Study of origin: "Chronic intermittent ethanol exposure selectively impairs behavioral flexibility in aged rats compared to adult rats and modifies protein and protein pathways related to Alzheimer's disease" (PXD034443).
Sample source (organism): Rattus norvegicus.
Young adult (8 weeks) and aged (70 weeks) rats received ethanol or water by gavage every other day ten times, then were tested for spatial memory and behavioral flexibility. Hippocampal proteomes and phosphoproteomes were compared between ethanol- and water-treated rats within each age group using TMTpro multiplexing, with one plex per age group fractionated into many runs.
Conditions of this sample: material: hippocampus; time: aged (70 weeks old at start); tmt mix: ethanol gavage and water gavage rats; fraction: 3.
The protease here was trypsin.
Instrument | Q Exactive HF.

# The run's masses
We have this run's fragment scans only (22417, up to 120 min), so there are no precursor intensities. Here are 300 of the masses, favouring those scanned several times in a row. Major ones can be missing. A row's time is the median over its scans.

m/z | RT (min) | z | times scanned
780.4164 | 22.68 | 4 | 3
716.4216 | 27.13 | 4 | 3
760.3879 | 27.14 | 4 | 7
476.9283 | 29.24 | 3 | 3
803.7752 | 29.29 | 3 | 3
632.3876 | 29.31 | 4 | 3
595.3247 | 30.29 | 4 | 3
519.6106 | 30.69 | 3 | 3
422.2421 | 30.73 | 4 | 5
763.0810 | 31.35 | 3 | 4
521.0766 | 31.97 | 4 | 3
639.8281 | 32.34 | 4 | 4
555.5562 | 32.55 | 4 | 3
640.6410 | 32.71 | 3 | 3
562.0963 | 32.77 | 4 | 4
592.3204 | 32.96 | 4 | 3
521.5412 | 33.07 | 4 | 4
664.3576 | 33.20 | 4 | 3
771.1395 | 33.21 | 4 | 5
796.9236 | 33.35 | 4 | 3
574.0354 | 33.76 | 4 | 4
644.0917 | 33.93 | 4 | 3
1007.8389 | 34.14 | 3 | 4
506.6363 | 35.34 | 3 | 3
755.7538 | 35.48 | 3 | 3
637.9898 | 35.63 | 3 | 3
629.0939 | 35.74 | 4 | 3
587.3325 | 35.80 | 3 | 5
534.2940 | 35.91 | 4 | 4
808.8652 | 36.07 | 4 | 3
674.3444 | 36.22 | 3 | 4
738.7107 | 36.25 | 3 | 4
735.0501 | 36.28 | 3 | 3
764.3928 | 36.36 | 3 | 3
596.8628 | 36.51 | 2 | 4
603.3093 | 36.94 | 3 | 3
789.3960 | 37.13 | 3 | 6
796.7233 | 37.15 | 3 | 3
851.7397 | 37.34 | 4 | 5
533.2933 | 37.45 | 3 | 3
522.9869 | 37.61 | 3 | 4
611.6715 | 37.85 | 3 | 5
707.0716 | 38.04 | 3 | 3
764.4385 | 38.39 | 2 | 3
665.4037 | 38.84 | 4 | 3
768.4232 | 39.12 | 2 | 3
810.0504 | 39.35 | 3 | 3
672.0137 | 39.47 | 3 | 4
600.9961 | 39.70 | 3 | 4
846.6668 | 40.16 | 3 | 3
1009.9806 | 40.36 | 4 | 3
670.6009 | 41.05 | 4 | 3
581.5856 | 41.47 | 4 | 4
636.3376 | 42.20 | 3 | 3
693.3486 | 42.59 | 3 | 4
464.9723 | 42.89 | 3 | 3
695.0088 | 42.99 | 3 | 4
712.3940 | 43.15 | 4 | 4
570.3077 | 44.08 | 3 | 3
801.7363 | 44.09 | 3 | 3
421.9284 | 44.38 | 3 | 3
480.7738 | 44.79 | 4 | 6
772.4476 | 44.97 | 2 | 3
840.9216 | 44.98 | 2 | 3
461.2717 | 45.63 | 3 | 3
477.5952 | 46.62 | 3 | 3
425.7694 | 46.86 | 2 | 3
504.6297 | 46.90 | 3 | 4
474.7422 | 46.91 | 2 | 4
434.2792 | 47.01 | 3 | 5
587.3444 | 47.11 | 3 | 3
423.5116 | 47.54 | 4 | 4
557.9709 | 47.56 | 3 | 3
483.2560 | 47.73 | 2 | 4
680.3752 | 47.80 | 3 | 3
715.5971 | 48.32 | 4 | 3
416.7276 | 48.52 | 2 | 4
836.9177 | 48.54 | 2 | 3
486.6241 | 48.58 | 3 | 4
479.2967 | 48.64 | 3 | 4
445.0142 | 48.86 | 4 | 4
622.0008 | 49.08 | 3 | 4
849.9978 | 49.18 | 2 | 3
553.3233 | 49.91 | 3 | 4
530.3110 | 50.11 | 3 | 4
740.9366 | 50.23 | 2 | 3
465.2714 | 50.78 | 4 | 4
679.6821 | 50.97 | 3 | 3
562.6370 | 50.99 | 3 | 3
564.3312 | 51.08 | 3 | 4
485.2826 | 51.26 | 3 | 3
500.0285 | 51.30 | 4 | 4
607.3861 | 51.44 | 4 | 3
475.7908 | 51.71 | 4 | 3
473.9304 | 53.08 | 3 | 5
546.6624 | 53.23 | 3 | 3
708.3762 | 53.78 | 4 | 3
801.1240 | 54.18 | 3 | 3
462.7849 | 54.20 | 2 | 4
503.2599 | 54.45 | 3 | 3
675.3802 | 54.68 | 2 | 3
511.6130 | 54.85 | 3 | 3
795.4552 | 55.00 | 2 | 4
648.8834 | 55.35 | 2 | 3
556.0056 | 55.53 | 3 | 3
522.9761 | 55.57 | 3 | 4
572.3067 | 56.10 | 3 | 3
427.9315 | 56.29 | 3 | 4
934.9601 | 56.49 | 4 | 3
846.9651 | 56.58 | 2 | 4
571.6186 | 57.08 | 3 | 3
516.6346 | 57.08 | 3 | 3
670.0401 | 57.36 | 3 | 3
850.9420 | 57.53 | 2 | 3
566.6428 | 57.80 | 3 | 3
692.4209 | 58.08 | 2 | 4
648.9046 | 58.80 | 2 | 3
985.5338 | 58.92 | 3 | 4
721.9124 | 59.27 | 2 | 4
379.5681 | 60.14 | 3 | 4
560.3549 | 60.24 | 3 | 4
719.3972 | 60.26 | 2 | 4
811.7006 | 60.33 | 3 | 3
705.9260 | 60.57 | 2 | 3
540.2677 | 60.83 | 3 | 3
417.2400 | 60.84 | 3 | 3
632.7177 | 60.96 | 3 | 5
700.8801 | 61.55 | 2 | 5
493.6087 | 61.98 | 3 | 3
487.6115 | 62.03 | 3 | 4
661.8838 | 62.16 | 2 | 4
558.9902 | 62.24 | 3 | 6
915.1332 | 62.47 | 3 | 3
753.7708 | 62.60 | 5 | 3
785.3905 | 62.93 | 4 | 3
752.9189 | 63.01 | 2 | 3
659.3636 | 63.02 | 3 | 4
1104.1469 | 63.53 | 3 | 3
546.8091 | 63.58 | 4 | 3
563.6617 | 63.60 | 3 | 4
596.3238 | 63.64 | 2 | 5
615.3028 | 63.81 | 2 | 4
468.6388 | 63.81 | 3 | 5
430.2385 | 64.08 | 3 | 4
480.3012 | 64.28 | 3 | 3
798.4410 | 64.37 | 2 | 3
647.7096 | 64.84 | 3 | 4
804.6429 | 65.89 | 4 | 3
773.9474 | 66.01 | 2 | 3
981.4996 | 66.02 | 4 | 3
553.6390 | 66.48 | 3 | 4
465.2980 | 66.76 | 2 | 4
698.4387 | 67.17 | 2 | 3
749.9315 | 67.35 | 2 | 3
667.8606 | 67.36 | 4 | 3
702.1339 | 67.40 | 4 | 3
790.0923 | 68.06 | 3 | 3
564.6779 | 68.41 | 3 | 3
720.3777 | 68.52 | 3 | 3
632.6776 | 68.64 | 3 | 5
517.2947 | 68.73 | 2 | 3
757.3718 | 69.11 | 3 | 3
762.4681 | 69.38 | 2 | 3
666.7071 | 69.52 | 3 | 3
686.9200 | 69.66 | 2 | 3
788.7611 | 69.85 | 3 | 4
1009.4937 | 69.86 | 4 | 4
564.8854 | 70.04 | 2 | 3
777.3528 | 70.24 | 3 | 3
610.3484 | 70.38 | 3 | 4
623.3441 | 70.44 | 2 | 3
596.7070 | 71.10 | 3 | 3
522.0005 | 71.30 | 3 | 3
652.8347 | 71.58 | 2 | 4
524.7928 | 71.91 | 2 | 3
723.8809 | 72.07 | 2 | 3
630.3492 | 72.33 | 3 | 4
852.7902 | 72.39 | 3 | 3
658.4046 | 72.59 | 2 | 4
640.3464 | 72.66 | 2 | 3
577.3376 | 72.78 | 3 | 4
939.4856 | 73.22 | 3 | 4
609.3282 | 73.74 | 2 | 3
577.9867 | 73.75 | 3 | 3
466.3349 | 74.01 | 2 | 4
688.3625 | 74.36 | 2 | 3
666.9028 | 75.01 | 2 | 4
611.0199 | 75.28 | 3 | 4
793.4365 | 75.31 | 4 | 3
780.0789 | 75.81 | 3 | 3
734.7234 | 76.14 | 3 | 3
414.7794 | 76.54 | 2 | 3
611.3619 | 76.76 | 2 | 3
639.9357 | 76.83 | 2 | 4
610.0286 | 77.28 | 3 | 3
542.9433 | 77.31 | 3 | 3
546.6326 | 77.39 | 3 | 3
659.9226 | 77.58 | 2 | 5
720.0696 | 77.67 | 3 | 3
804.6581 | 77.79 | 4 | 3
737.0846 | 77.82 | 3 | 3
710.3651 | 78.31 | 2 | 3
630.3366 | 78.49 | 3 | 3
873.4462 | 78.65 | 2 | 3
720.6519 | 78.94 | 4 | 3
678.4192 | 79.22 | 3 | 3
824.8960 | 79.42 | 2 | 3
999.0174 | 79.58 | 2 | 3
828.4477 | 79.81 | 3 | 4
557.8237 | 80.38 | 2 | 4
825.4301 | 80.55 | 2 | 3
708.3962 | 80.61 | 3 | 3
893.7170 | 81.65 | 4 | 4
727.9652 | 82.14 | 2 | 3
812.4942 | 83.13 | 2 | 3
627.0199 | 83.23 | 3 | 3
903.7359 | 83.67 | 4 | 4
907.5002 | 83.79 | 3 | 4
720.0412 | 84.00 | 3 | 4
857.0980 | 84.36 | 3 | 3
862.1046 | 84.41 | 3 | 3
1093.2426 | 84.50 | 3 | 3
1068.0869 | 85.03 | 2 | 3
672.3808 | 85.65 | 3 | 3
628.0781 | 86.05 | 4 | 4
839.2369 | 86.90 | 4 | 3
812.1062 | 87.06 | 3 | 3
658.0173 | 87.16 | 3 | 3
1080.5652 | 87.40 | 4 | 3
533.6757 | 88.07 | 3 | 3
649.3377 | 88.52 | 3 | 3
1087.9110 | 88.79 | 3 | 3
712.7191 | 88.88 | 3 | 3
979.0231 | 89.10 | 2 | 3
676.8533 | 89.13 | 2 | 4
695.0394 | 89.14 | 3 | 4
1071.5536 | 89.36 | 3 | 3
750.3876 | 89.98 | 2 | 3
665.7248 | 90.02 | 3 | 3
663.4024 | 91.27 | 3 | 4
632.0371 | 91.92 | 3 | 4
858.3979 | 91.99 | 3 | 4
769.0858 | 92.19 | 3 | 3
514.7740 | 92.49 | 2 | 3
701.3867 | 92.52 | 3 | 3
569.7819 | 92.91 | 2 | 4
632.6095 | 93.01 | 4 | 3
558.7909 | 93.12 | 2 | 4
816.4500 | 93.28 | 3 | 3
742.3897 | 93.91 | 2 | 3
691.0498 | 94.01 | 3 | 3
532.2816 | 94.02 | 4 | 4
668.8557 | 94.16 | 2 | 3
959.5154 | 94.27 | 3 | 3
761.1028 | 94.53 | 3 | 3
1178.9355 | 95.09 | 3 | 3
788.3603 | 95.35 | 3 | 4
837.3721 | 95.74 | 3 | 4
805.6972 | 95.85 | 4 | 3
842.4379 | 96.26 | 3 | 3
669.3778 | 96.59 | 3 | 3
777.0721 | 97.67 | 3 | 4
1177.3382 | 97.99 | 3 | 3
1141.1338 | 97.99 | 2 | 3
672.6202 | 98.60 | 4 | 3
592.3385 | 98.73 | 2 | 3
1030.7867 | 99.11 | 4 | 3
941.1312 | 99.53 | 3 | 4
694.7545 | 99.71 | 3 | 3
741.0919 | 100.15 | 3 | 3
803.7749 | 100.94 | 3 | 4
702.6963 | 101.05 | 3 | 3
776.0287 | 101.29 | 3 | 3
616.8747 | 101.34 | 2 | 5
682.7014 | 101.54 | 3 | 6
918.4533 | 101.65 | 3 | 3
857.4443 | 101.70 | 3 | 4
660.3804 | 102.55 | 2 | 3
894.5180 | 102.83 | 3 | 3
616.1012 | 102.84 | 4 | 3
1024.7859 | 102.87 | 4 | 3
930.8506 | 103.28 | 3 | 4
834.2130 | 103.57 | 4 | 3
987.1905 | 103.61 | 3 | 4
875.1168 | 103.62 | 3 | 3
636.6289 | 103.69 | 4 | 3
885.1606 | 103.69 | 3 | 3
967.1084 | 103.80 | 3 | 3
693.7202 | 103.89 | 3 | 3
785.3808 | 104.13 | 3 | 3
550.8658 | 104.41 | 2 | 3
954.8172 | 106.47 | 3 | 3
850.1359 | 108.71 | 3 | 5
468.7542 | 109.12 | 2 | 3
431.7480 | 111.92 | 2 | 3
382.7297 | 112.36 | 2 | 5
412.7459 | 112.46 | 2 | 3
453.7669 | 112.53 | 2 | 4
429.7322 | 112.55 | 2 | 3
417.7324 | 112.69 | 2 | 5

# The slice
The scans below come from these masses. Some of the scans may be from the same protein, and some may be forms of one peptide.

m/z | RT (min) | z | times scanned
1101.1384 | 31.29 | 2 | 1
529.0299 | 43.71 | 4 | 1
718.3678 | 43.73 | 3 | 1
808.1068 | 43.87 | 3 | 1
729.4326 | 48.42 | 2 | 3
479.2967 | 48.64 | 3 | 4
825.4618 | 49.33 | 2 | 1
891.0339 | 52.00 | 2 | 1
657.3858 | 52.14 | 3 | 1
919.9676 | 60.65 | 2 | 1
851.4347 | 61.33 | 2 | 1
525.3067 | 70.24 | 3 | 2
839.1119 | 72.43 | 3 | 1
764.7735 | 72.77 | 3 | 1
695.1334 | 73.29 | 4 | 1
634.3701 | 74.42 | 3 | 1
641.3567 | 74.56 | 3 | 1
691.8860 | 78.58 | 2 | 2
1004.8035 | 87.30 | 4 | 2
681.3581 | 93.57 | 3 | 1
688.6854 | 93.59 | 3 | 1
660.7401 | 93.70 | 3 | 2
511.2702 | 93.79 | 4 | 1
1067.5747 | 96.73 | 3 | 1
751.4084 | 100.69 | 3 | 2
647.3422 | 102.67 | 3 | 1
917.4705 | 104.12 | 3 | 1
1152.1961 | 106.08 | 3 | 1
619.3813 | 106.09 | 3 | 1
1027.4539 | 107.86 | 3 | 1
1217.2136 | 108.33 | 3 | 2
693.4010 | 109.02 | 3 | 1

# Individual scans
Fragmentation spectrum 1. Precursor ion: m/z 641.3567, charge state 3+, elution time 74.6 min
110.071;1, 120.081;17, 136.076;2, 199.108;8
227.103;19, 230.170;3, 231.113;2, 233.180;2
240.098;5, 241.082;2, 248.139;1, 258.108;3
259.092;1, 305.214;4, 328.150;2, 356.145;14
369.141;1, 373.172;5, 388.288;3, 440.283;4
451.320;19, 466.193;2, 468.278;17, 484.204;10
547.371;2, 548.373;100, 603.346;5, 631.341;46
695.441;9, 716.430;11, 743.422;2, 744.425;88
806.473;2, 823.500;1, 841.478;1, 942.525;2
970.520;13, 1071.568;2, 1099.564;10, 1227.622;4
Best candidate: (tmtpro)-YYLPEEQFPK(tmtpro) (prob. 0.99)
Labelled peaks: imm F 120.08 | imm Y 136.08 | internal PE-CO 199.11 | internal PE 227.10 | internal EQ-H2O 240.10 | internal EE-H2O 241.08 | internal EQ 258.11 | internal EE 259.09 | whole tag 305.21 | internal PEE 356.15 | a1 440.28 | y1 451.32 | b1 468.28 | internal PEEQ 484.20 | y2 548.37 | a2 603.35 | b2 631.34 | y3 695.44 | a3 716.43 | b3 744.43 | y4-NH3 806.47 | y4 823.50 | b4 841.48 | a5 942.53 | b5 970.52 | a6 1071.57 | b6 1099.56 | b7 1227.62

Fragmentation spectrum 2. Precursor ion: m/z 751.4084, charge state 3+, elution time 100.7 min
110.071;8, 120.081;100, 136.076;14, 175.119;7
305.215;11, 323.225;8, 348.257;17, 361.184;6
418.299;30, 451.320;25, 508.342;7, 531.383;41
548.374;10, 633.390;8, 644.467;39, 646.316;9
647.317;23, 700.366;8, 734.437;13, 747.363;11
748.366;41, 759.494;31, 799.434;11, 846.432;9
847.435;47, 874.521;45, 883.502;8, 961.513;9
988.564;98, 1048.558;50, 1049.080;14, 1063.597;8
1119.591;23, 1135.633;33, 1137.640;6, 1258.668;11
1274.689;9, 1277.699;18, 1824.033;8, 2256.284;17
Best candidate: (tmtpro)-ILLDDNFASIVTGVEEGR (prob. 0.99)
Labelled peaks: imm F 120.08 | y1 175.12 | whole tag 305.22 | y3 361.18 | b1 418.30 | b2 531.38 | b3 644.47 | y6 646.32 | y7 747.36 | b4 759.49 | y8 846.43 | b5 874.52 | b6 988.56 | b7 1135.63

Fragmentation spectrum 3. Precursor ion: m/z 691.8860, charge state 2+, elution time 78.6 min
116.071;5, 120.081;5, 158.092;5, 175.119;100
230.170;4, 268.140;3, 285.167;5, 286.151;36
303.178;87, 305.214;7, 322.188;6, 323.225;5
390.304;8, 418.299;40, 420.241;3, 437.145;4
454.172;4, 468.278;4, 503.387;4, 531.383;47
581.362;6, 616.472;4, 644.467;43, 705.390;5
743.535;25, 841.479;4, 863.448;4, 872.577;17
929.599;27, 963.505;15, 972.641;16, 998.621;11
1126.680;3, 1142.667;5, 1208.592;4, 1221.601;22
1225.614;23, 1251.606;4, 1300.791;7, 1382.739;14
Best candidate: (tmtpro)-LIIVEGC(triox)QR (prob. 0.90)
Labelled peaks: y1-NH3 158.09 | y1 175.12 | y2-H2O 285.17 | y2-NH3 286.15 | y2 303.18 | whole tag 305.21 | a1 390.30 | b1 418.30 | y3-NH3 437.15 | y3 454.17 | a2 503.39 | b2 531.38 | a3 616.47 | b3 644.47 | b4 743.54 | b5 872.58 | b6 929.60

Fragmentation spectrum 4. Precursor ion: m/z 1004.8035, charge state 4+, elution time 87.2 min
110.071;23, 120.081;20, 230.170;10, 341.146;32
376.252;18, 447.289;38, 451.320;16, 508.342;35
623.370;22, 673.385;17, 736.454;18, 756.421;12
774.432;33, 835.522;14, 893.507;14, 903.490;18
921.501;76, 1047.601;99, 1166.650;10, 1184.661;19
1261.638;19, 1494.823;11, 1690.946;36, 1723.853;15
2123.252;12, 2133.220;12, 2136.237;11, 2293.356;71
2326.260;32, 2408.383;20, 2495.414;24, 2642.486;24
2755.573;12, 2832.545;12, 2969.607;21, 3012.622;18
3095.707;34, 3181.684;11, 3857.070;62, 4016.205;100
Best candidate: (tmtpro)-AAPETFPQDIFSN(deam)GLK(tmtpro)PVGGPVHPDVLDGK(tmtpro) (prob. 0.95)
Labelled peaks: imm H 110.07 | imm F 120.08 | internal PQD 341.15 | b1 376.25 | b2 447.29 | y1 451.32 | y2 508.34 | y3 623.37 | b4 673.39 | y4 736.45 | b5-H2O 756.42 | b5 774.43 | y5 835.52 | a6 893.51 | b6-H2O 903.49 | b6 921.50 | y7 1047.60 | y8-H2O 1166.65 | y8 1184.66 | b9 1261.64 | y12 1494.82 | y14 1690.95 | b13 1723.85 | y15 2123.25 | y17 2293.36 | b16 2326.26 | y18 2408.38 | y19 2495.41 | y20 2642.49 | y21 2755.57 | b22 2832.55 | b23 2969.61 | y24 3095.71 | b25 3181.68 | p 4016.21

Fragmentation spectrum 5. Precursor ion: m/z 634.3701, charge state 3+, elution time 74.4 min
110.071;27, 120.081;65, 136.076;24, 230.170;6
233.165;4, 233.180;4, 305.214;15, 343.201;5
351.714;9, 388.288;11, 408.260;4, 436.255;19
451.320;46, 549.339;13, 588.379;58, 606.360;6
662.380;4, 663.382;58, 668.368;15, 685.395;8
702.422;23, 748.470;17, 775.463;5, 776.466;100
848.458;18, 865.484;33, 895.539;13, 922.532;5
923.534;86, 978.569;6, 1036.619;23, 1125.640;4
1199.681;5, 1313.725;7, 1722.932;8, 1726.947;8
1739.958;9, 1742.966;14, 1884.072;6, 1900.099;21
Best candidate: (tmtpro)-MIGGLFIYNHK(tmtpro) (prob. 0.99)
Labelled peaks: imm H 110.07 | imm F 120.08 | imm Y 136.08 | whole tag 305.21 | y3-NH3++ 343.20 | y3++ 351.71 | a1 408.26 | b1 436.26 | y1 451.32 | b2 549.34 | y2 588.38 | b3 606.36 | b4 663.38 | y9-NH3++ 668.37 | y3-NH3 685.40 | y3 702.42 | a5 748.47 | b5 776.47 | y4-NH3 848.46 | y4 865.48 | a6 895.54 | b6 923.53 | y5 978.57 | b7 1036.62 | y6 1125.64 | b8 1199.68 | b9 1313.73

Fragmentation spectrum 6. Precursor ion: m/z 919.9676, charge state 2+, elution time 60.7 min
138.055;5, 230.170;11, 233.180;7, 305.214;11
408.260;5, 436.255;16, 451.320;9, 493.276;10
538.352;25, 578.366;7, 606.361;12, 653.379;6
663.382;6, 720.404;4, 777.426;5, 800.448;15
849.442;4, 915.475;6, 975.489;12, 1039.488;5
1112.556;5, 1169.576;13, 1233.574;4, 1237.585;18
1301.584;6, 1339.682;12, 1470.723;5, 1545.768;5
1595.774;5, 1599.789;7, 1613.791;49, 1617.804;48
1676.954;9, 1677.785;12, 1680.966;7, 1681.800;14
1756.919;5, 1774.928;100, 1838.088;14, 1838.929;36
Best candidate: (tmtpro)-MGLGGGM(ox)DFDSK(tmtpro) (prob. 0.99)
Labelled peaks: whole tag 305.21 | a1 408.26 | b1 436.26 | y1 451.32 | b2 493.28 | y2 538.35 | a3 578.37 | b3 606.36 | y3 653.38 | b4 663.38 | b5 720.40 | b6 777.43 | y4 800.45 | y5 915.48 | b8-CH4SO 975.49 | b8 1039.49 | y8-CH4SO 1112.56 | y9-CH4SO 1169.58 | y9 1233.57 | b10-CH4SO 1237.59 | b10 1301.58 | y11-CH4SO 1339.68 | p 1838.93

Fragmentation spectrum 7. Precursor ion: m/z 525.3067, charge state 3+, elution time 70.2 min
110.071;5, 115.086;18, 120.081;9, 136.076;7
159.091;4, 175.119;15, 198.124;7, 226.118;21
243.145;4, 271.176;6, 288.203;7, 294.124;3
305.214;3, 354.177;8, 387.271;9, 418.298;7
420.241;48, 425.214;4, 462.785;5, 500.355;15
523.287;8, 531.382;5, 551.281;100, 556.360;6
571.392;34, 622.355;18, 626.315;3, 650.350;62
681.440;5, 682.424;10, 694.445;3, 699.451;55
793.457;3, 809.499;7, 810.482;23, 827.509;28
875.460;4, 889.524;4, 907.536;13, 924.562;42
Best candidate: (tmtpro)-N(deam)MVPQQALVIR (prob. 0.99)
Labelled peaks: y1 175.12 | internal PQ-CO 198.12 | internal PQ 226.12 | y2-NH3 271.18 | y2 288.20 | whole tag 305.21 | internal PQQ 354.18 | y3 387.27 | b1 420.24 | internal PQQA 425.21 | y8++ 462.79 | y4 500.36 | a2 523.29 | b2 551.28 | y5 571.39 | a3 622.36 | b3 650.35 | y6-NH3 682.42 | y6 699.45 | y7-NH3 810.48 | y7 827.51 | b5 875.46 | y8-NH3 907.54 | y8 924.56

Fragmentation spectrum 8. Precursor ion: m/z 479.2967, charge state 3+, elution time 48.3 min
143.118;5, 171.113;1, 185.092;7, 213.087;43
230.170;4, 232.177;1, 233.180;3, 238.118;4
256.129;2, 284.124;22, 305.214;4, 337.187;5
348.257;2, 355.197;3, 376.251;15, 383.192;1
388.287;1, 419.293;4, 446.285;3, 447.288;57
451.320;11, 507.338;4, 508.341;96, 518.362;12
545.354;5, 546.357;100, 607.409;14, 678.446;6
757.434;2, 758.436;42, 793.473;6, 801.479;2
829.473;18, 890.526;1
Best candidate: (tmtpro)-AAVPDAVGK(tmtpro) (prob. 0.99)
Labelled peaks: internal AV-CO 143.12 | internal AV 171.11 | internal PD-CO 185.09 | internal PD 213.09 | internal PDA 284.12 | whole tag 305.21 | a1 348.26 | b1 376.25 | internal AVPD 383.19 | a2 419.29 | b2 447.29 | y1 451.32 | y2 508.34 | a3 518.36 | b3 546.36 | y3 607.41 | y4 678.45 | b5 758.44 | y5 793.47 | a6 801.48 | b6 829.47 | y6 890.53

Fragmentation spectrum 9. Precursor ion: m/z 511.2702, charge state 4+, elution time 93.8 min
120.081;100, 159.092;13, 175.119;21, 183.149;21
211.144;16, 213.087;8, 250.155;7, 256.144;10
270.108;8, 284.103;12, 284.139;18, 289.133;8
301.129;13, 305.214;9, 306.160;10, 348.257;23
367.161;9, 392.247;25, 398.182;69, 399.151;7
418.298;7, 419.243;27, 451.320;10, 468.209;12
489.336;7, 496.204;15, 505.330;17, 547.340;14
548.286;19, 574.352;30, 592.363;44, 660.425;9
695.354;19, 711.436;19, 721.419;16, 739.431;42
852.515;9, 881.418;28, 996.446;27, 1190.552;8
Best candidate: (tmtpro)-SISFIPPDGEFELMR (prob. 0.99)
Labelled peaks: imm F 120.08 | y1 175.12 | internal IP-CO 183.15 | internal IP 211.14 | internal PD 213.09 | internal PDG 270.11 | y2-NH3 289.13 | whole tag 305.21 | y2 306.16 | internal PPDG 367.16 | b1 392.25 | internal PDGE 399.15 | y3 419.24 | internal PPDGE 496.20 | b2 505.33 | y4 548.29 | b3-H2O 574.35 | b3 592.36 | y5 695.35 | a4 711.44 | b4-H2O 721.42 | b4 739.43 | b5 852.52 | y7 881.42 | y8 996.45 | y10 1190.55

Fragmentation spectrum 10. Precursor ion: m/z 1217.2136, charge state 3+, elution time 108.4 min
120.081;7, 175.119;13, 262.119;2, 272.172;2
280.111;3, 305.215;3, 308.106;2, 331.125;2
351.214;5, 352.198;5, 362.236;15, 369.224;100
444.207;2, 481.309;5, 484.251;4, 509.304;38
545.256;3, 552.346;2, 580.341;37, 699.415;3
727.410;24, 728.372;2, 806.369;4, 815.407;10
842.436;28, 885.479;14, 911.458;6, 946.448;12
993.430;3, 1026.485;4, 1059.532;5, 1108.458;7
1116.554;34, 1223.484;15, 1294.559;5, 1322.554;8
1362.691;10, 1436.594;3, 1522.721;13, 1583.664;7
Best candidate: (tmtpro)-GFAFDC(triox)DDVNFTTDNLC(cam)FVGLMSMIDPPR (prob. 0.90)
Labelled peaks: imm F 120.08 | y1 175.12 | internal NF 262.12 | y2 272.17 | internal C(cam)F-CO 280.11 | whole tag 305.22 | internal C(cam)F 308.11 | internal TDN 331.13 | y3-H2O 351.21 | y3-NH3 352.20 | b1 362.24 | y3 369.22 | internal TDNL 444.21 | a2 481.31 | y4 484.25 | b2 509.30 | a3 552.35 | b3 580.34 | a4 699.42 | b4 727.41 | y6 728.37 | y7 815.41 | b5 842.44 | y8 946.45 | b6 993.43 | y9 1059.53 | b7 1108.46 | y10 1116.55 | b8 1223.48 | a9 1294.56 | b9 1322.55 | y12 1362.69 | b10 1436.59 | y13 1522.72 | b11 1583.66

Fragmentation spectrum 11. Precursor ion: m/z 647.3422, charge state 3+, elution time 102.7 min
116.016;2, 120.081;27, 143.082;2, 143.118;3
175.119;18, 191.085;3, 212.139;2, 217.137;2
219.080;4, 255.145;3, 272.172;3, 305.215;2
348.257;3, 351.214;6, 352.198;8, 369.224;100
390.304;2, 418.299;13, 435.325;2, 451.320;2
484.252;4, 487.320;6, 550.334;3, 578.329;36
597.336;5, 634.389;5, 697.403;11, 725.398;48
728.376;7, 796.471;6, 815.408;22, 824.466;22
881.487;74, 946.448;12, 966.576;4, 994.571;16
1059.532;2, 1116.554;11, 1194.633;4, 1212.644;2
Relative to scan 10, the neutral mass is about 1709.61 Da lighter. Shared peaks include scan 10's y2, y3, y4, y6, y7, y8, y9 and y10.
Best candidate: (tmtpro)-LC(cam)FVGLMSMIDPPR (prob. 0.99)
Labelled peaks: imm F 120.08 | y1 175.12 | internal MS-CO 191.09 | internal MS 219.08 | y2-NH3 255.15 | y2 272.17 | whole tag 305.22 | y3-H2O 351.21 | y3-NH3 352.20 | y3 369.22 | a1 390.30 | b1 418.30 | y4 484.25 | a2 550.33 | b2 578.33 | y5 597.34 | a3 697.40 | b3 725.40 | y6 728.38 | a4 796.47 | y7 815.41 | b4 824.47 | b5 881.49 | y8 946.45 | a6 966.58 | b6 994.57 | y9 1059.53 | y10 1116.55 | b8-H2O 1194.63 | b8 1212.64

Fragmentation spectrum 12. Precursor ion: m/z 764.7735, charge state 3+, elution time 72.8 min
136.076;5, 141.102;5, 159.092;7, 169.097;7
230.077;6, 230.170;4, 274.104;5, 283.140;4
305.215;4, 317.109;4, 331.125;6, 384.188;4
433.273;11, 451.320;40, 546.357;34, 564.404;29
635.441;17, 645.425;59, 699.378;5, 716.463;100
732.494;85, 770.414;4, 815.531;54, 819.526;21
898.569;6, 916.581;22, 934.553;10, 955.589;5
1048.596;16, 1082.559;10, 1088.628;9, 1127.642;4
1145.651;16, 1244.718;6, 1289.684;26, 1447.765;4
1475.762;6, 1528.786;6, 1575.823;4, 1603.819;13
Best candidate: (tmtpro)-GAIVAVTGDGVNDSPALK(tmtpro) (prob. 0.99)
Labelled peaks: internal PA-CO 141.10 | internal PA 169.10 | internal ND 230.08 | internal TGD 274.10 | whole tag 305.22 | internal NDS 317.11 | internal TGDG 331.13 | b2 433.27 | y1 451.32 | b3 546.36 | y2 564.40 | y3 635.44 | b4 645.43 | b5 716.46 | y4 732.49 | b6 815.53 | y5 819.53 | b7-H2O 898.57 | b7 916.58 | y6 934.55 | b8-H2O 955.59 | y7 1048.60 | b9 1088.63 | b10-H2O 1127.64 | b10 1145.65 | b11 1244.72

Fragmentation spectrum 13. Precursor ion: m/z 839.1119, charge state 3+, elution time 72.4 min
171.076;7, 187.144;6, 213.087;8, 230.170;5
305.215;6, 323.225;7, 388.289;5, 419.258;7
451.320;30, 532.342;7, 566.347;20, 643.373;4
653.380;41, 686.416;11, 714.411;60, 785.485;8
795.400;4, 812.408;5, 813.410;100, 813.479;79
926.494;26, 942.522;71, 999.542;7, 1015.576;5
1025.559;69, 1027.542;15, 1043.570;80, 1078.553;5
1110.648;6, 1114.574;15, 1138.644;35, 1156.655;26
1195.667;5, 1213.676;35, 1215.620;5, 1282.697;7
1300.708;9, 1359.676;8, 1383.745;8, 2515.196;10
Best candidate: (tmtpro)-NLE(-h2o)AVETLGSTSTIC(cam)SDK(tmtpro) (prob. 0.90)
Labelled peaks: whole tag 305.22 | b1 419.26 | y1 451.32 | b2 532.34 | y2 566.35 | b3 643.37 | y3 653.38 | a4 686.42 | b4 714.41 | a5 785.49 | y4-H2O 795.40 | y4 813.41 | b5 813.48 | y5 926.49 | b6 942.52 | a7 1015.58 | b7-H2O 1025.56 | y6 1027.54 | b7 1043.57 | y7 1114.57 | b8-H2O 1138.64 | b8 1156.66 | b9-H2O 1195.67 | b9 1213.68 | y8 1215.62 | b10-H2O 1282.70 | b10 1300.71 | y10 1359.68 | b11-H2O 1383.75

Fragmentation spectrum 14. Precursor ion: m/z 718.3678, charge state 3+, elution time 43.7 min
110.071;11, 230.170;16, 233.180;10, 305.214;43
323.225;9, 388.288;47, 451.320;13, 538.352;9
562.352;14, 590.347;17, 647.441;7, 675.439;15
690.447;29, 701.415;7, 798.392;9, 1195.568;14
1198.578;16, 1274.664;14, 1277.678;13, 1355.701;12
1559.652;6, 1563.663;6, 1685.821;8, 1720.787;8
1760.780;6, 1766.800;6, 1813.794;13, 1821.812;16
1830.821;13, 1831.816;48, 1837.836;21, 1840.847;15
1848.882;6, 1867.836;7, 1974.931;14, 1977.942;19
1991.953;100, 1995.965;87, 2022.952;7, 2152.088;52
Best candidate: unassigned

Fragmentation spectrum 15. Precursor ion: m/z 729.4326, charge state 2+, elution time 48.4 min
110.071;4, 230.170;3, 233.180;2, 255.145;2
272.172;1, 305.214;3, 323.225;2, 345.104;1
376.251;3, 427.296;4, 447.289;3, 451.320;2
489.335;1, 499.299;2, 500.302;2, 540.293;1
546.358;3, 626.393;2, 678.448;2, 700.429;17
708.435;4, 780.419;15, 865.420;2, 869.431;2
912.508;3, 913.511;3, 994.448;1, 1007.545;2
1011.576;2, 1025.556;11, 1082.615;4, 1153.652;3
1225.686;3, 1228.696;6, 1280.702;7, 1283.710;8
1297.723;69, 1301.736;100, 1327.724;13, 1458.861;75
Best candidate: (tmtpro)-AAVPDAVGK(tmtpro), carrying a sodium ion in place of a proton (+21.982 Da) at an undetermined site (prob. 0.40)
Labelled peaks: whole tag 305.21 | b1 376.25 | b2 447.29 | y1 451.32 | b3 546.36 | y4 678.45 | b5 780.42 | y6 912.51 | y6 iso1 913.51 | b8 1007.55 | y7 1011.58 | y8 1082.62

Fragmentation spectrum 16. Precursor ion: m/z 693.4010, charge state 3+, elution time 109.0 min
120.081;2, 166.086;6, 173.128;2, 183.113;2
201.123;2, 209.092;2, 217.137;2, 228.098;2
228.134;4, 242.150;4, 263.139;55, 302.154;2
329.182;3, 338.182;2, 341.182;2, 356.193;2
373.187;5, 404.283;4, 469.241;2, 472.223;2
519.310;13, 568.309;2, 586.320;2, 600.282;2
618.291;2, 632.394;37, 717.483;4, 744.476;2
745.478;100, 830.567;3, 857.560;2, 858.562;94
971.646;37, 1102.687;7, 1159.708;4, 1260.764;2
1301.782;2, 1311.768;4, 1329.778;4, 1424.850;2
Best candidate: (tmtpro)-VDLLIIMGTSLQVQPF (prob. 0.99)
Labelled peaks: imm F 120.08 | y1 166.09 | internal SL-CO 173.13 | internal SL-H2O 183.11 | internal SL 201.12 | internal QV 228.13 | internal LQ 242.15 | y2 263.14 | internal IMG 302.15 | internal SLQ 329.18 | internal QVQ 356.19 | y3-H2O 373.19 | b1 404.28 | b2 519.31 | b3 632.39 | a4 717.48 | b4 745.48 | a5 830.57 | b5 858.56 | b6 971.65 | b7 1102.69 | b8 1159.71 | b9 1260.76 | b10-H2O 1329.78

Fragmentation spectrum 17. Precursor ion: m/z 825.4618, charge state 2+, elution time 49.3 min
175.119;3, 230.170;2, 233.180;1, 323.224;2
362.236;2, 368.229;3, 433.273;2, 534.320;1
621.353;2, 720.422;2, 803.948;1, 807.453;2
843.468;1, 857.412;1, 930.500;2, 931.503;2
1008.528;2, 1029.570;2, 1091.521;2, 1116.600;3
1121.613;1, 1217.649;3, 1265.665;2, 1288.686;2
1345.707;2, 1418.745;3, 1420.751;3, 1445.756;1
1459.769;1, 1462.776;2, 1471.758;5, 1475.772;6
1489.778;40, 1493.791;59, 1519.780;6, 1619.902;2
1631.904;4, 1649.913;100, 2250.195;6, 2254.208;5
Best candidate: (tmtpro)-GATSVSSGGLGSPLR (prob. 0.90)
Labelled peaks: y1 175.12 | b1 362.24 | y3-NH3 368.23 | b2 433.27 | b3 534.32 | b4 621.35 | b5 720.42 | b6 807.45 | y9 843.47 | y10 930.50 | y10 iso1 931.50 | b9 1008.53 | y11 1029.57 | y12 1116.60 | b10 1121.61 | y13 1217.65 | b12 1265.67 | y14 1288.69 | p 1649.91

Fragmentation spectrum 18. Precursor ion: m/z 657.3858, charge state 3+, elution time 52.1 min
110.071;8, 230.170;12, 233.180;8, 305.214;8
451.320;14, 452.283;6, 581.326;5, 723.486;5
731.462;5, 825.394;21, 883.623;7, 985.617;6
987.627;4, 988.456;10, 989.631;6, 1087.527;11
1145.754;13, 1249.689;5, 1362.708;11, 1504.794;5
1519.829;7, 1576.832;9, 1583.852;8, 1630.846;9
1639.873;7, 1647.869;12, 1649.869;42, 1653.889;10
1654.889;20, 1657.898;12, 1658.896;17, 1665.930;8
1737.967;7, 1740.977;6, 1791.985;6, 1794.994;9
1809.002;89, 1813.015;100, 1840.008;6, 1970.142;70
Best candidate: (tmtpro)-FEEDYVK(tmtpro)K(tmtpro) (prob. 0.99)
Labelled peaks: whole tag 305.21 | y1 451.32 | b1 452.28 | b2 581.33 | b4 825.39 | y2 883.62 | b5 988.46 | b6 1087.53 | y4 1145.75 | b7 1519.83 | p 1970.14

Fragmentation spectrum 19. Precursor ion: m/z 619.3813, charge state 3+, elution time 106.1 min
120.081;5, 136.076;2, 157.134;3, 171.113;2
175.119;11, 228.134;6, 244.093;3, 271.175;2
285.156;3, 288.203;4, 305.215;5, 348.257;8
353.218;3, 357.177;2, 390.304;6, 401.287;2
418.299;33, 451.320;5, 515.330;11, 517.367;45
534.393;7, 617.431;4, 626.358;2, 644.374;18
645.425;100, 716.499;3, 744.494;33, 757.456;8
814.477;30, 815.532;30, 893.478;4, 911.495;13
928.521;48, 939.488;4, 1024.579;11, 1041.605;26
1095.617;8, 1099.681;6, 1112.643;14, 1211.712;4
Best candidate: (tmtpro)-IVQVALNGLENILR (prob. 0.99)
Labelled peaks: internal VA 171.11 | y1 175.12 | internal VQ 228.13 | internal EN 244.09 | y2-NH3 271.18 | internal LNG 285.16 | y2 288.20 | whole tag 305.22 | internal LEN 357.18 | a1 390.30 | y3 401.29 | b1 418.30 | y4 515.33 | b2 517.37 | a3 617.43 | y5-H2O 626.36 | y5 644.37 | b3 645.43 | a4 716.50 | b4 744.49 | y6 757.46 | y7 814.48 | b5 815.53 | y8-NH3 911.50 | y8 928.52 | y9-NH3 1024.58 | y9 1041.61 | y10-NH3 1095.62 | b8 1099.68 | y10 1112.64 | y11 1211.71

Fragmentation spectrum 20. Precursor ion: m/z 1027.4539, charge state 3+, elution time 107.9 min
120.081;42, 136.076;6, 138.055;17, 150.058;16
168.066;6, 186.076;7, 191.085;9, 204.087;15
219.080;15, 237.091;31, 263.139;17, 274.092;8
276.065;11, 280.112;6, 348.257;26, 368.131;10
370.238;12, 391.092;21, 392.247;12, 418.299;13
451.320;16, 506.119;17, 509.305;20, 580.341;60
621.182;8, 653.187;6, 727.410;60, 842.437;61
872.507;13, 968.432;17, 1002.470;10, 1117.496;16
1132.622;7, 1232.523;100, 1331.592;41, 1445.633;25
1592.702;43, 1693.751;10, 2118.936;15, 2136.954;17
Compared with scan 10, the neutral mass is about 569.28 Da lighter. The peaks in common include scan 10's b2, b3, b4 and b5.
Best candidate: (tmtpro)-GFAFDC(cam)DDVNFTTDNLC(cam)FVGLMSM (prob. 0.99)
Labelled peaks: imm F 120.08 | y1 150.06 | y2-H2O 219.08 | y2 237.09 | internal DC(cam) 276.07 | y3 368.13 | internal DC(cam)D 391.09 | internal DC(cam)DD 506.12 | b2 509.31 | b3 580.34 | b4 727.41 | b5 842.44 | b6 1002.47 | b7 1117.50 | b8 1232.52 | b9 1331.59 | b10 1445.63 | b11 1592.70 | b12 1693.75 | b16-H2O 2118.94 | b16 2136.95

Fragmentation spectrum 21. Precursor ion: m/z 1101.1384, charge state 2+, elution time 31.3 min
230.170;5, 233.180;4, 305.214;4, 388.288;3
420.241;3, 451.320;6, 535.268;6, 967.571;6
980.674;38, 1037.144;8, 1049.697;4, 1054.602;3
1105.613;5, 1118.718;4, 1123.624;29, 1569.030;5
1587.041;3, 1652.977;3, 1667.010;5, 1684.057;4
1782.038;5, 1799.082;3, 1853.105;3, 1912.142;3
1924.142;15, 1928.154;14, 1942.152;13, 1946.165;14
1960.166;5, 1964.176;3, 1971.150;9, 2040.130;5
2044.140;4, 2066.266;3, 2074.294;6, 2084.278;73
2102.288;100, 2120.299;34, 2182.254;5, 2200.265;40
Best candidate: (tmtpro)-DDK(tmtpro)SS(ph)PK(tmtpro)K(tmtpro) (prob. 0.99)
Labelled peaks: whole tag 305.21 | b1 420.24 | y1 451.32 | b2 535.27 | b3 967.57 | y3 980.67 | y4-H3PO4 1049.70 | b4 1054.60 | b5-H3PO4 1123.62 | y6-H3PO4 1569.03 | b7-H3PO4 1652.98 | y6 1667.01 | y7-H3PO4 1684.06 | y7 1782.04

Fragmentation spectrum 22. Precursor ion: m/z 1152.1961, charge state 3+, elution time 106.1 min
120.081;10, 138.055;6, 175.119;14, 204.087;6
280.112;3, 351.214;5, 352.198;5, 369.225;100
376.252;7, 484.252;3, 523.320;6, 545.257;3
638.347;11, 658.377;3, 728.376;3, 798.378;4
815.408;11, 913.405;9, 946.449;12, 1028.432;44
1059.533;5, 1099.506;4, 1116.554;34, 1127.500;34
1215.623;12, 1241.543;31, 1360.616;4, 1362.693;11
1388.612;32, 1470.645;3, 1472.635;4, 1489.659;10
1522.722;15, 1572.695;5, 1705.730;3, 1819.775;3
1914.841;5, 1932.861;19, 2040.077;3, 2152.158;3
Relative to scan 11, the neutral mass is about 1514.56 Da heavier. Shared peaks include scan 11's y1, y3, y4, y6, y7, y8, y9 and y10. Moved by the same mass: that scan's b1 to 1932.86 (b14 here).
Best candidate: (tmtpro)-AFDC(cam)DDVNFTTDNLC(cam)FVGLMSMIDPPR (prob. 0.99)
Labelled peaks: imm F 120.08 | y1 175.12 | y3-H2O 351.21 | y3-NH3 352.20 | y3 369.23 | b1 376.25 | y4 484.25 | b2 523.32 | b3 638.35 | y6 728.38 | b4 798.38 | y7 815.41 | b5 913.41 | y8 946.45 | b6 1028.43 | y9 1059.53 | a7 1099.51 | y10 1116.55 | b7 1127.50 | y11 1215.62 | b8 1241.54 | a9 1360.62 | y12 1362.69 | b9 1388.61 | b10-NH3 1472.64 | b10 1489.66 | y13 1522.72 | b11-H2O 1572.70 | b12 1705.73 | b13 1819.78 | b14-H2O 1914.84 | b14 1932.86

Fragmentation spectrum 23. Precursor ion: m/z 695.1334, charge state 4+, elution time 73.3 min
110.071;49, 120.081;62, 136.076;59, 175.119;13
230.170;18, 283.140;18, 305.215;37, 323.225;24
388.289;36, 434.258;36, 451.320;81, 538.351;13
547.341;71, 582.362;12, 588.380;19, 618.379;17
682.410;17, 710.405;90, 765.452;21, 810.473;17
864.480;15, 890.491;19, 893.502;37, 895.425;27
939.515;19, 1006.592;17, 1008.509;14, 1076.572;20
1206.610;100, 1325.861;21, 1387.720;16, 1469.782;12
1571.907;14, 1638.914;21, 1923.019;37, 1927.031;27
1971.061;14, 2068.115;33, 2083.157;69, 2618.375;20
Best candidate: (tmtpro)-ELYPGQFK(tmtpro)PTIC(cam)HYFIR (prob. 0.99)
Labelled peaks: imm H 110.07 | imm F 120.08 | imm Y 136.08 | y1 175.12 | internal PGQ 283.14 | whole tag 305.22 | b1 434.26 | b2 547.34 | a3 682.41 | b3 710.41 | b5 864.48 | y11++ 893.50 | y6 895.43 | y7 1008.51 | y9 1206.61 | b8 1571.91 | y10 1638.91 | y13 1971.06 | y14 2068.12

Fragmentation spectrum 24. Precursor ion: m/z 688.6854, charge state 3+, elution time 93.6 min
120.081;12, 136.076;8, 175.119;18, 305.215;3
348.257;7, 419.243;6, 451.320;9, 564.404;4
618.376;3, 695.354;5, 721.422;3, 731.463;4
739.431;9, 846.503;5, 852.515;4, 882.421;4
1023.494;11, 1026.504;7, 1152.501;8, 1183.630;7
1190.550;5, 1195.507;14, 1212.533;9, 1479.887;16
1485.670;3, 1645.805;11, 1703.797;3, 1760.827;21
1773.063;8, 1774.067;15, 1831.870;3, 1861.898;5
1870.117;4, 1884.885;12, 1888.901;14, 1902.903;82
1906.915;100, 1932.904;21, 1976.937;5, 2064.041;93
Best candidate: (tmtpro)-SISFIPPDGEFELMR + a sodium ion in place of a proton (+21.982 Da) (site open) (prob. 0.40)
Labelled peaks: imm F 120.08 | y1 175.12 | whole tag 305.22 | y3 419.24 | y5 695.35 | b4-H2O 721.42 | b4 739.43 | b5 852.52 | y10-NH3 1195.51 | y10 1212.53 | b12 1645.81 | p 2064.04

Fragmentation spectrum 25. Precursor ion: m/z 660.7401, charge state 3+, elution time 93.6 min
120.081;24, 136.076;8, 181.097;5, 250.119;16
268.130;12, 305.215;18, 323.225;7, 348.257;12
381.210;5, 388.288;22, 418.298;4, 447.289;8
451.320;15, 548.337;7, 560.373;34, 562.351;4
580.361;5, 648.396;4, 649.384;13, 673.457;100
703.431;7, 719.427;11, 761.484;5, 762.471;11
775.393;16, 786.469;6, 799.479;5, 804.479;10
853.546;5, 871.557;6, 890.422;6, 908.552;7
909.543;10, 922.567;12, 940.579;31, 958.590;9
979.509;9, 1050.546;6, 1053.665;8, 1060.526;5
Best candidate: (tmtpro)-AAILPTSIFLTN(-nh3)K(tmtpro) (prob. 0.75)
Labelled peaks: imm F 120.08 | whole tag 305.22 | a1 348.26 | b2 447.29 | y1 451.32 | y2 548.34 | b3 560.37 | y3 649.38 | b4 673.46 | y4 762.47 | b6-H2O 853.55 | b6 871.56 | y5 909.54 | b7-H2O 940.58 | b7 958.59 | b8-H2O 1053.67

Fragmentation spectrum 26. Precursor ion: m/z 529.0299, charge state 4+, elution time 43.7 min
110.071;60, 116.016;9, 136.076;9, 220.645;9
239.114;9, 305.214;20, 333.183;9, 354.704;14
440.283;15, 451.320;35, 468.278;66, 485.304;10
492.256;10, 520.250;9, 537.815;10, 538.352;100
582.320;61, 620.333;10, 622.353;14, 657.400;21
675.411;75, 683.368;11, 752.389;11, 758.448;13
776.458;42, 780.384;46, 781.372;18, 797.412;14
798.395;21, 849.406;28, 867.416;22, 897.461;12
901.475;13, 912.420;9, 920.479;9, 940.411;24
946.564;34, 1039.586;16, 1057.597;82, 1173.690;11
Best candidate: (tmtpro)-YNTD(-h2o)C(cam)VQGLTHSK(tmtpro) (prob. 0.55) / (tmtpro)-YNT(-h2o)DC(cam)VQGLTHSK(tmtpro) (prob. 0.35)
The site of the modification is ambiguous.
Labelled peaks (best match): imm H 110.07 | imm Y 136.08 | internal TH 239.11 | whole tag 305.21 | a1 440.28 | y1 451.32 | b1 468.28 | y7++ 537.82 | y2 538.35 | b2 582.32 | y3-H2O 657.40 | y3 675.41 | b3 683.37 | a4 752.39 | y4-H2O 758.45 | y4 776.46 | b4 780.38 | a5 912.42 | b5 940.41 | y6 946.56 | y7-NH3 1057.60 | y8 1173.69

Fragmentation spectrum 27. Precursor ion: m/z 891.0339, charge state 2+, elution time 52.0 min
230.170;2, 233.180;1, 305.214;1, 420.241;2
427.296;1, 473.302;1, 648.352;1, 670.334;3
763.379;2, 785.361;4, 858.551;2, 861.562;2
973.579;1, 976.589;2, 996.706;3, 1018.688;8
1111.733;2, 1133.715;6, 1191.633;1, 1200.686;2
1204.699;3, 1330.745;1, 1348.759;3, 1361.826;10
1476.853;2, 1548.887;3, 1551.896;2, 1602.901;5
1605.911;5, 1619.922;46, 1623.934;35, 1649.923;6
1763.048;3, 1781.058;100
Best candidate: (tmtpro)-DLDDLK(tmtpro)K(tmtpro) and a sodium ion in place of a proton (+21.982 Da), position not fixed by the fragments (prob. 0.40)
Labelled peaks: whole tag 305.21 | b1 420.24 | b3 648.35 | b4 785.36 | y3 996.71 | y4 1133.72 | b6 1330.75 | y6 1361.83 | p 1781.06

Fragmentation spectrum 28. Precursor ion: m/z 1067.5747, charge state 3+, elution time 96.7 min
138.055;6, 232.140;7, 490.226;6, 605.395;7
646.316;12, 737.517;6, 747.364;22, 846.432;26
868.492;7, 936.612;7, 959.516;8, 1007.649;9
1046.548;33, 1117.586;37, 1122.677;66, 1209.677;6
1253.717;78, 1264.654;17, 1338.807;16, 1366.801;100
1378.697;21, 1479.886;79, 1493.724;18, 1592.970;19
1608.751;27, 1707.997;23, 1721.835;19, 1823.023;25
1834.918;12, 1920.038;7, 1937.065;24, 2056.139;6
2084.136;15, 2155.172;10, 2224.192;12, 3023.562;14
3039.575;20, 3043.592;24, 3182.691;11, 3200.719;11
Compared with scan 2, this peptide measures about 948.50 Da heavier. Recurring here: scan 2's y6, y7 and y8. Shifted by that mass: that scan's b1 to 1366.80 (b7 here), b2 to 1479.89 (b8 here), b3 to 1592.97 (b9 here), b4 to 1708.00 (b10 here), b5 to 1823.02 (b11 here).
Best candidate: (tmtpro)-K(tmtpro)QAADMILLDDNFASIVTGVEEGR (prob. 0.99)
Labelled peaks: y2 232.14 | y4 490.23 | y6 646.32 | b1 737.52 | y7 747.36 | y8 846.43 | b3 936.61 | y9 959.52 | b4 1007.65 | y10 1046.55 | y11 1117.59 | b5 1122.68 | b6 1253.72 | y12 1264.65 | a7 1338.81 | b7 1366.80 | y13 1378.70 | b8 1479.89 | y14 1493.72 | b9 1592.97 | y15 1608.75 | b10 1708.00 | y16 1721.84 | b11 1823.02 | y17 1834.92 | b12-NH3 1920.04 | b12 1937.07 | a13 2056.14 | b13 2084.14 | b14 2155.17 | b15-H2O 2224.19 | p 3200.72

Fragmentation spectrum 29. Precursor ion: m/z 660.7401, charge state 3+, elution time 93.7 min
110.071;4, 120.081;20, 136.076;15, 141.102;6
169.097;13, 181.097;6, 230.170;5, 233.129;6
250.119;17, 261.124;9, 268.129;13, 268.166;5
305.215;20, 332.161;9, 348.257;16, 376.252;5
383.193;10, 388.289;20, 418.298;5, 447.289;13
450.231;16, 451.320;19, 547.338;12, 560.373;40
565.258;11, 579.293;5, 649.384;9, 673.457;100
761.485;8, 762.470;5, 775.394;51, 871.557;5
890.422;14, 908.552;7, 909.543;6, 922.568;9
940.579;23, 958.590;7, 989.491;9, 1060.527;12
Best candidate: (tmtpro)-AAILPTSIFLTN(-nh3)K(tmtpro) (prob. 0.70)
Labelled peaks: imm F 120.08 | whole tag 305.22 | a1 348.26 | b1 376.25 | b2 447.29 | y1 451.32 | b3 560.37 | y3 649.38 | b4 673.46 | y4 762.47 | b6 871.56 | y5 909.54 | b7-H2O 940.58 | b7 958.59

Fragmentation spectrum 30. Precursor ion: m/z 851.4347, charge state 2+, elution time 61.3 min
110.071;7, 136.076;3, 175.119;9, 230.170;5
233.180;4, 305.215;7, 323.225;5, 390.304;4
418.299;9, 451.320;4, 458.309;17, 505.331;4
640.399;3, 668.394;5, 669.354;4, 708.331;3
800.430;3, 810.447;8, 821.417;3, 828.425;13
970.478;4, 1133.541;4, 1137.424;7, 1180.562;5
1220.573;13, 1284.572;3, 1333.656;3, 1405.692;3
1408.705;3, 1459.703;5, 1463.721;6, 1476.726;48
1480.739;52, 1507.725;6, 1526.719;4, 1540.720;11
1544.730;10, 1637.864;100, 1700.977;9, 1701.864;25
Best candidate: (tmtpro)-LSYC(cam)P(ox)GMDVALR (prob. 0.55) / (tmtpro)-LSYC(cam)PGM(ox)DVALR (prob. 0.45)
The site of the modification is ambiguous.
Labelled peaks (best match): imm Y 136.08 | y1 175.12 | whole tag 305.22 | a1 390.30 | b1 418.30 | y4 458.31 | b2 505.33 | a3 640.40 | b3 668.39 | a4 800.43 | b4 828.43 | y11 1284.57 | p 1701.86

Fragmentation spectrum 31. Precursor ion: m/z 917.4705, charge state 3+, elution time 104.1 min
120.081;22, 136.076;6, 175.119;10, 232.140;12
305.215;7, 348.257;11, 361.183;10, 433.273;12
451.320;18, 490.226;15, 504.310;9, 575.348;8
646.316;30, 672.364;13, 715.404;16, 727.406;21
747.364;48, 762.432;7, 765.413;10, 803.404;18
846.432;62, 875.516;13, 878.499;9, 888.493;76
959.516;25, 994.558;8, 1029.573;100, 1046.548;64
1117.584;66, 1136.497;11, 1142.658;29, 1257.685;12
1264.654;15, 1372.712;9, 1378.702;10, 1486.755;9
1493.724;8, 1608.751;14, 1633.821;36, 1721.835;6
Against scan 28, this peptide measures about 450.31 Da lighter. Recurring here: that scan's y9, y10, y11, y12, y13, y14, y15 and y16. Moved by the same mass: that scan's b5 to 672.36 (b4 here), b6 to 803.40 (b5 here), b8 to 1029.57 (b7 here), b9 to 1142.66 (b8 here), b10 to 1257.69 (b9 here).
Best candidate: (tmtpro)-QAAD(-h2o)MILLDDNFASIVTGVEEGR (prob. 0.90)
Labelled peaks: imm F 120.08 | y1 175.12 | y2 232.14 | whole tag 305.22 | y3 361.18 | b1 433.27 | y4 490.23 | b2 504.31 | b3 575.35 | y6 646.32 | b4 672.36 | y7 747.36 | b5 803.40 | y8 846.43 | y9 959.52 | b7 1029.57 | y10 1046.55 | y11 1117.58 | b8 1142.66 | b9 1257.69 | y12 1264.65 | b10 1372.71 | y13 1378.70 | b11 1486.76 | y14 1493.72 | y15 1608.75 | b12 1633.82 | y16 1721.84

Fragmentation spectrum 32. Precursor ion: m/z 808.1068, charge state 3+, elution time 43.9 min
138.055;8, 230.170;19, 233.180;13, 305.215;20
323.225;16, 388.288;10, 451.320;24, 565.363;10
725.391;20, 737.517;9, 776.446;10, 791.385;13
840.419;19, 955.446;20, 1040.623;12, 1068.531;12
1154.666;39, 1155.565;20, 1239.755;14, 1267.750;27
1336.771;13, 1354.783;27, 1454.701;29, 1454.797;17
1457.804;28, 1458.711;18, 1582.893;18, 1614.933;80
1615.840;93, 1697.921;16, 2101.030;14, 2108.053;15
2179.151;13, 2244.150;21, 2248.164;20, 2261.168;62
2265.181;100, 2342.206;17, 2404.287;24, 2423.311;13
Best candidate: (tmtpro)-K(tmtpro)SSENLSLDDC(cam)NK(tmtpro) (prob. 0.99)
Labelled peaks: whole tag 305.22 | y1 451.32 | y2 565.36 | y3 725.39 | b1 737.52 | y4 840.42 | y5 955.45 | b4 1040.62 | y6 1068.53 | b5 1154.67 | y7 1155.57 | a6 1239.76 | b6 1267.75 | b7-H2O 1336.77 | b7 1354.78 | b9 1582.89 | b10 1697.92

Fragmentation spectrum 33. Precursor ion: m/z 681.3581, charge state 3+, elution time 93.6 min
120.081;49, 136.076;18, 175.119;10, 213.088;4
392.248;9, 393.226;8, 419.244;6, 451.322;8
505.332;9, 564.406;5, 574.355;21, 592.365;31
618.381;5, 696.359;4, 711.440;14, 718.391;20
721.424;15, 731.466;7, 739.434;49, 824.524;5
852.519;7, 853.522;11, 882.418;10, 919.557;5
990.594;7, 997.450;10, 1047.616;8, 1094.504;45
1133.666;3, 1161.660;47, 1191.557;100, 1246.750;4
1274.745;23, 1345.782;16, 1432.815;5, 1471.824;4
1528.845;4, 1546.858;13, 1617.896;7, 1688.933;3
The same neutral mass as scan 9, in a different charge state and at about the same time. Recurring here: scan 9's b1, b2, b3, b4, b5, y1 and y3.
Best candidate: (tmtpro)-SISFIPPDGEFELMR (prob. 0.99)
Labelled peaks: imm F 120.08 | y1 175.12 | internal PD 213.09 | b1 392.25 | y3 419.24 | b2 505.33 | b3-H2O 574.36 | b3 592.37 | a4 711.44 | b4-H2O 721.42 | b4 739.43 | a5 824.52 | b5 852.52 | b8 1161.66

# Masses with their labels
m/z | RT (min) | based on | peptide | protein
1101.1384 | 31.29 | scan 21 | (tmtpro)-DDK(tmtpro)SS(ph)PK(tmtpro)K(tmtpro) | Atp1a3
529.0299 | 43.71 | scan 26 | (tmtpro)-YNTD(-h2o)C(cam)VQGLTHSK(tmtpro) (site uncertain) | Atp1a3
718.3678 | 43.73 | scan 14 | unassigned | -
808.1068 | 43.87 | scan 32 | (tmtpro)-K(tmtpro)SSENLSLDDC(cam)NK(tmtpro) | Map7d2
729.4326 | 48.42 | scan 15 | (tmtpro)-AAVPDAVGK(tmtpro) with a sodium ion in place of a proton (+21.982 Da); the site is not settled (only a guess) | Atp1a3 (or a close relative), if the peptide is right
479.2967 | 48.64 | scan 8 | (tmtpro)-AAVPDAVGK(tmtpro) | Atp1a3 (or a close relative)
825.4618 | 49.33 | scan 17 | (tmtpro)-GATSVSSGGLGSPLR | Map7d2
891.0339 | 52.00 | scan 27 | (tmtpro)-DLDDLK(tmtpro)K(tmtpro) with a sodium ion in place of a proton (+21.982 Da); the site is not settled (only a guess) | Atp1a3, if the peptide is right
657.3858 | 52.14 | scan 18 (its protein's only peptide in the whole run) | (tmtpro)-FEEDYVK(tmtpro)K(tmtpro) | Sult1d1 (rests on one peptide)
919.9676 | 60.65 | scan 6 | (tmtpro)-MGLGGGM(ox)DFDSK(tmtpro) | Sirt2
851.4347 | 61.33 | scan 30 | (tmtpro)-LSYC(cam)P(ox)GMDVALR (site uncertain) | Atp1a3
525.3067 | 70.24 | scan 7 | (tmtpro)-N(deam)MVPQQALVIR | Atp1a3 (or a close relative)
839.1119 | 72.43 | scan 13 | (tmtpro)-NLE(-h2o)AVETLGSTSTIC(cam)SDK(tmtpro) | Atp1a3 (or a close relative)
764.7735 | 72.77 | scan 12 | (tmtpro)-GAIVAVTGDGVNDSPALK(tmtpro) | Atp1a3 (or a close relative)
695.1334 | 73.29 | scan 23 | (tmtpro)-ELYPGQFK(tmtpro)PTIC(cam)HYFIR | Sirt2
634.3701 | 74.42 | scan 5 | (tmtpro)-MIGGLFIYNHK(tmtpro) | Ap2m1
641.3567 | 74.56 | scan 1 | (tmtpro)-YYLPEEQFPK(tmtpro) | Atp1a3
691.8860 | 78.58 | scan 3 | (tmtpro)-LIIVEGC(triox)QR | Atp1a3 (or a close relative)
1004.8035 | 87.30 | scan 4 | (tmtpro)-AAPETFPQDIFSN(deam)GLK(tmtpro)PVGGPVHPDVLDGK(tmtpro) | Map7d2
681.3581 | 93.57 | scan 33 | (tmtpro)-SISFIPPDGEFELMR | Ap2m1
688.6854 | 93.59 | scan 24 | (tmtpro)-SISFIPPDGEFELMR with a sodium ion in place of a proton (+21.982 Da) (unlocalised) (only a guess) | Ap2m1, if the peptide is right
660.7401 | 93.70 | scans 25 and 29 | (tmtpro)-AAILPTSIFLTN(-nh3)K(tmtpro) (uncertain) | Prmt5, if the peptide is right
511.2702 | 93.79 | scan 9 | (tmtpro)-SISFIPPDGEFELMR | Ap2m1
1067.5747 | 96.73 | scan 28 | (tmtpro)-K(tmtpro)QAADMILLDDNFASIVTGVEEGR | Atp1a3 (or a close relative)
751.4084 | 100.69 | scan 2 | (tmtpro)-ILLDDNFASIVTGVEEGR | Atp1a3 (or a close relative)
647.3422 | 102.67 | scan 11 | (tmtpro)-LC(cam)FVGLMSMIDPPR | Atp1a3 (or a close relative)
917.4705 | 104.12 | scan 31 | (tmtpro)-QAAD(-h2o)MILLDDNFASIVTGVEEGR | Atp1a3 (or a close relative)
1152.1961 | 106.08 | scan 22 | (tmtpro)-AFDC(cam)DDVNFTTDNLC(cam)FVGLMSMIDPPR | Atp1a3
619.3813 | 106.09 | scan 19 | (tmtpro)-IVQVALNGLENILR | Kpna1 (or a close relative)
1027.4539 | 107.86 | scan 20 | (tmtpro)-GFAFDC(cam)DDVNFTTDNLC(cam)FVGLMSM | Atp1a3
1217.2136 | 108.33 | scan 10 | (tmtpro)-GFAFDC(triox)DDVNFTTDNLC(cam)FVGLMSMIDPPR | Atp1a3
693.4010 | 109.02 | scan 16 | (tmtpro)-VDLLIIMGTSLQVQPF | Sirt2

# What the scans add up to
- Scans 1, 2, 3, 7, 8, 10, 11, 12, 13, 20, 21, 22, 26, 28, 30 and 31: 16 peptides of Sodium/potassium-transporting ATPase subunit alpha-3 (Atp1a3, P06687). These scans cover residues 6-13, 45-57, 153-163, 350-367, 548-595, 689-697, 699-716, 733-756 and 958-969 of its 1013 residues. 9 of the peptides could also come from a close relative. Scans 15 and 27 may belong here too.
- Scans 4, 17 and 32: 3 peptides of MAP7 domain-containing protein 2 (Map7d2, D4A4L4). These scans cover residues 288-302, 635-664 and 732-744 of its 763 residues.
- Scans 5, 9 and 33: 2 peptides of AP-2 complex subunit mu (Ap2m1, P84092). These scans cover residues 1-11 and 262-276 of its 435 residues. Scan 24 may belong here too.
- Scans 6, 16 and 23: 3 peptides of NAD-dependent protein deacetylase sirtuin-2 (Sirt2, Q5RJQ4). These scans cover residues 100-116, 217-232 and 264-275 of its 350 residues.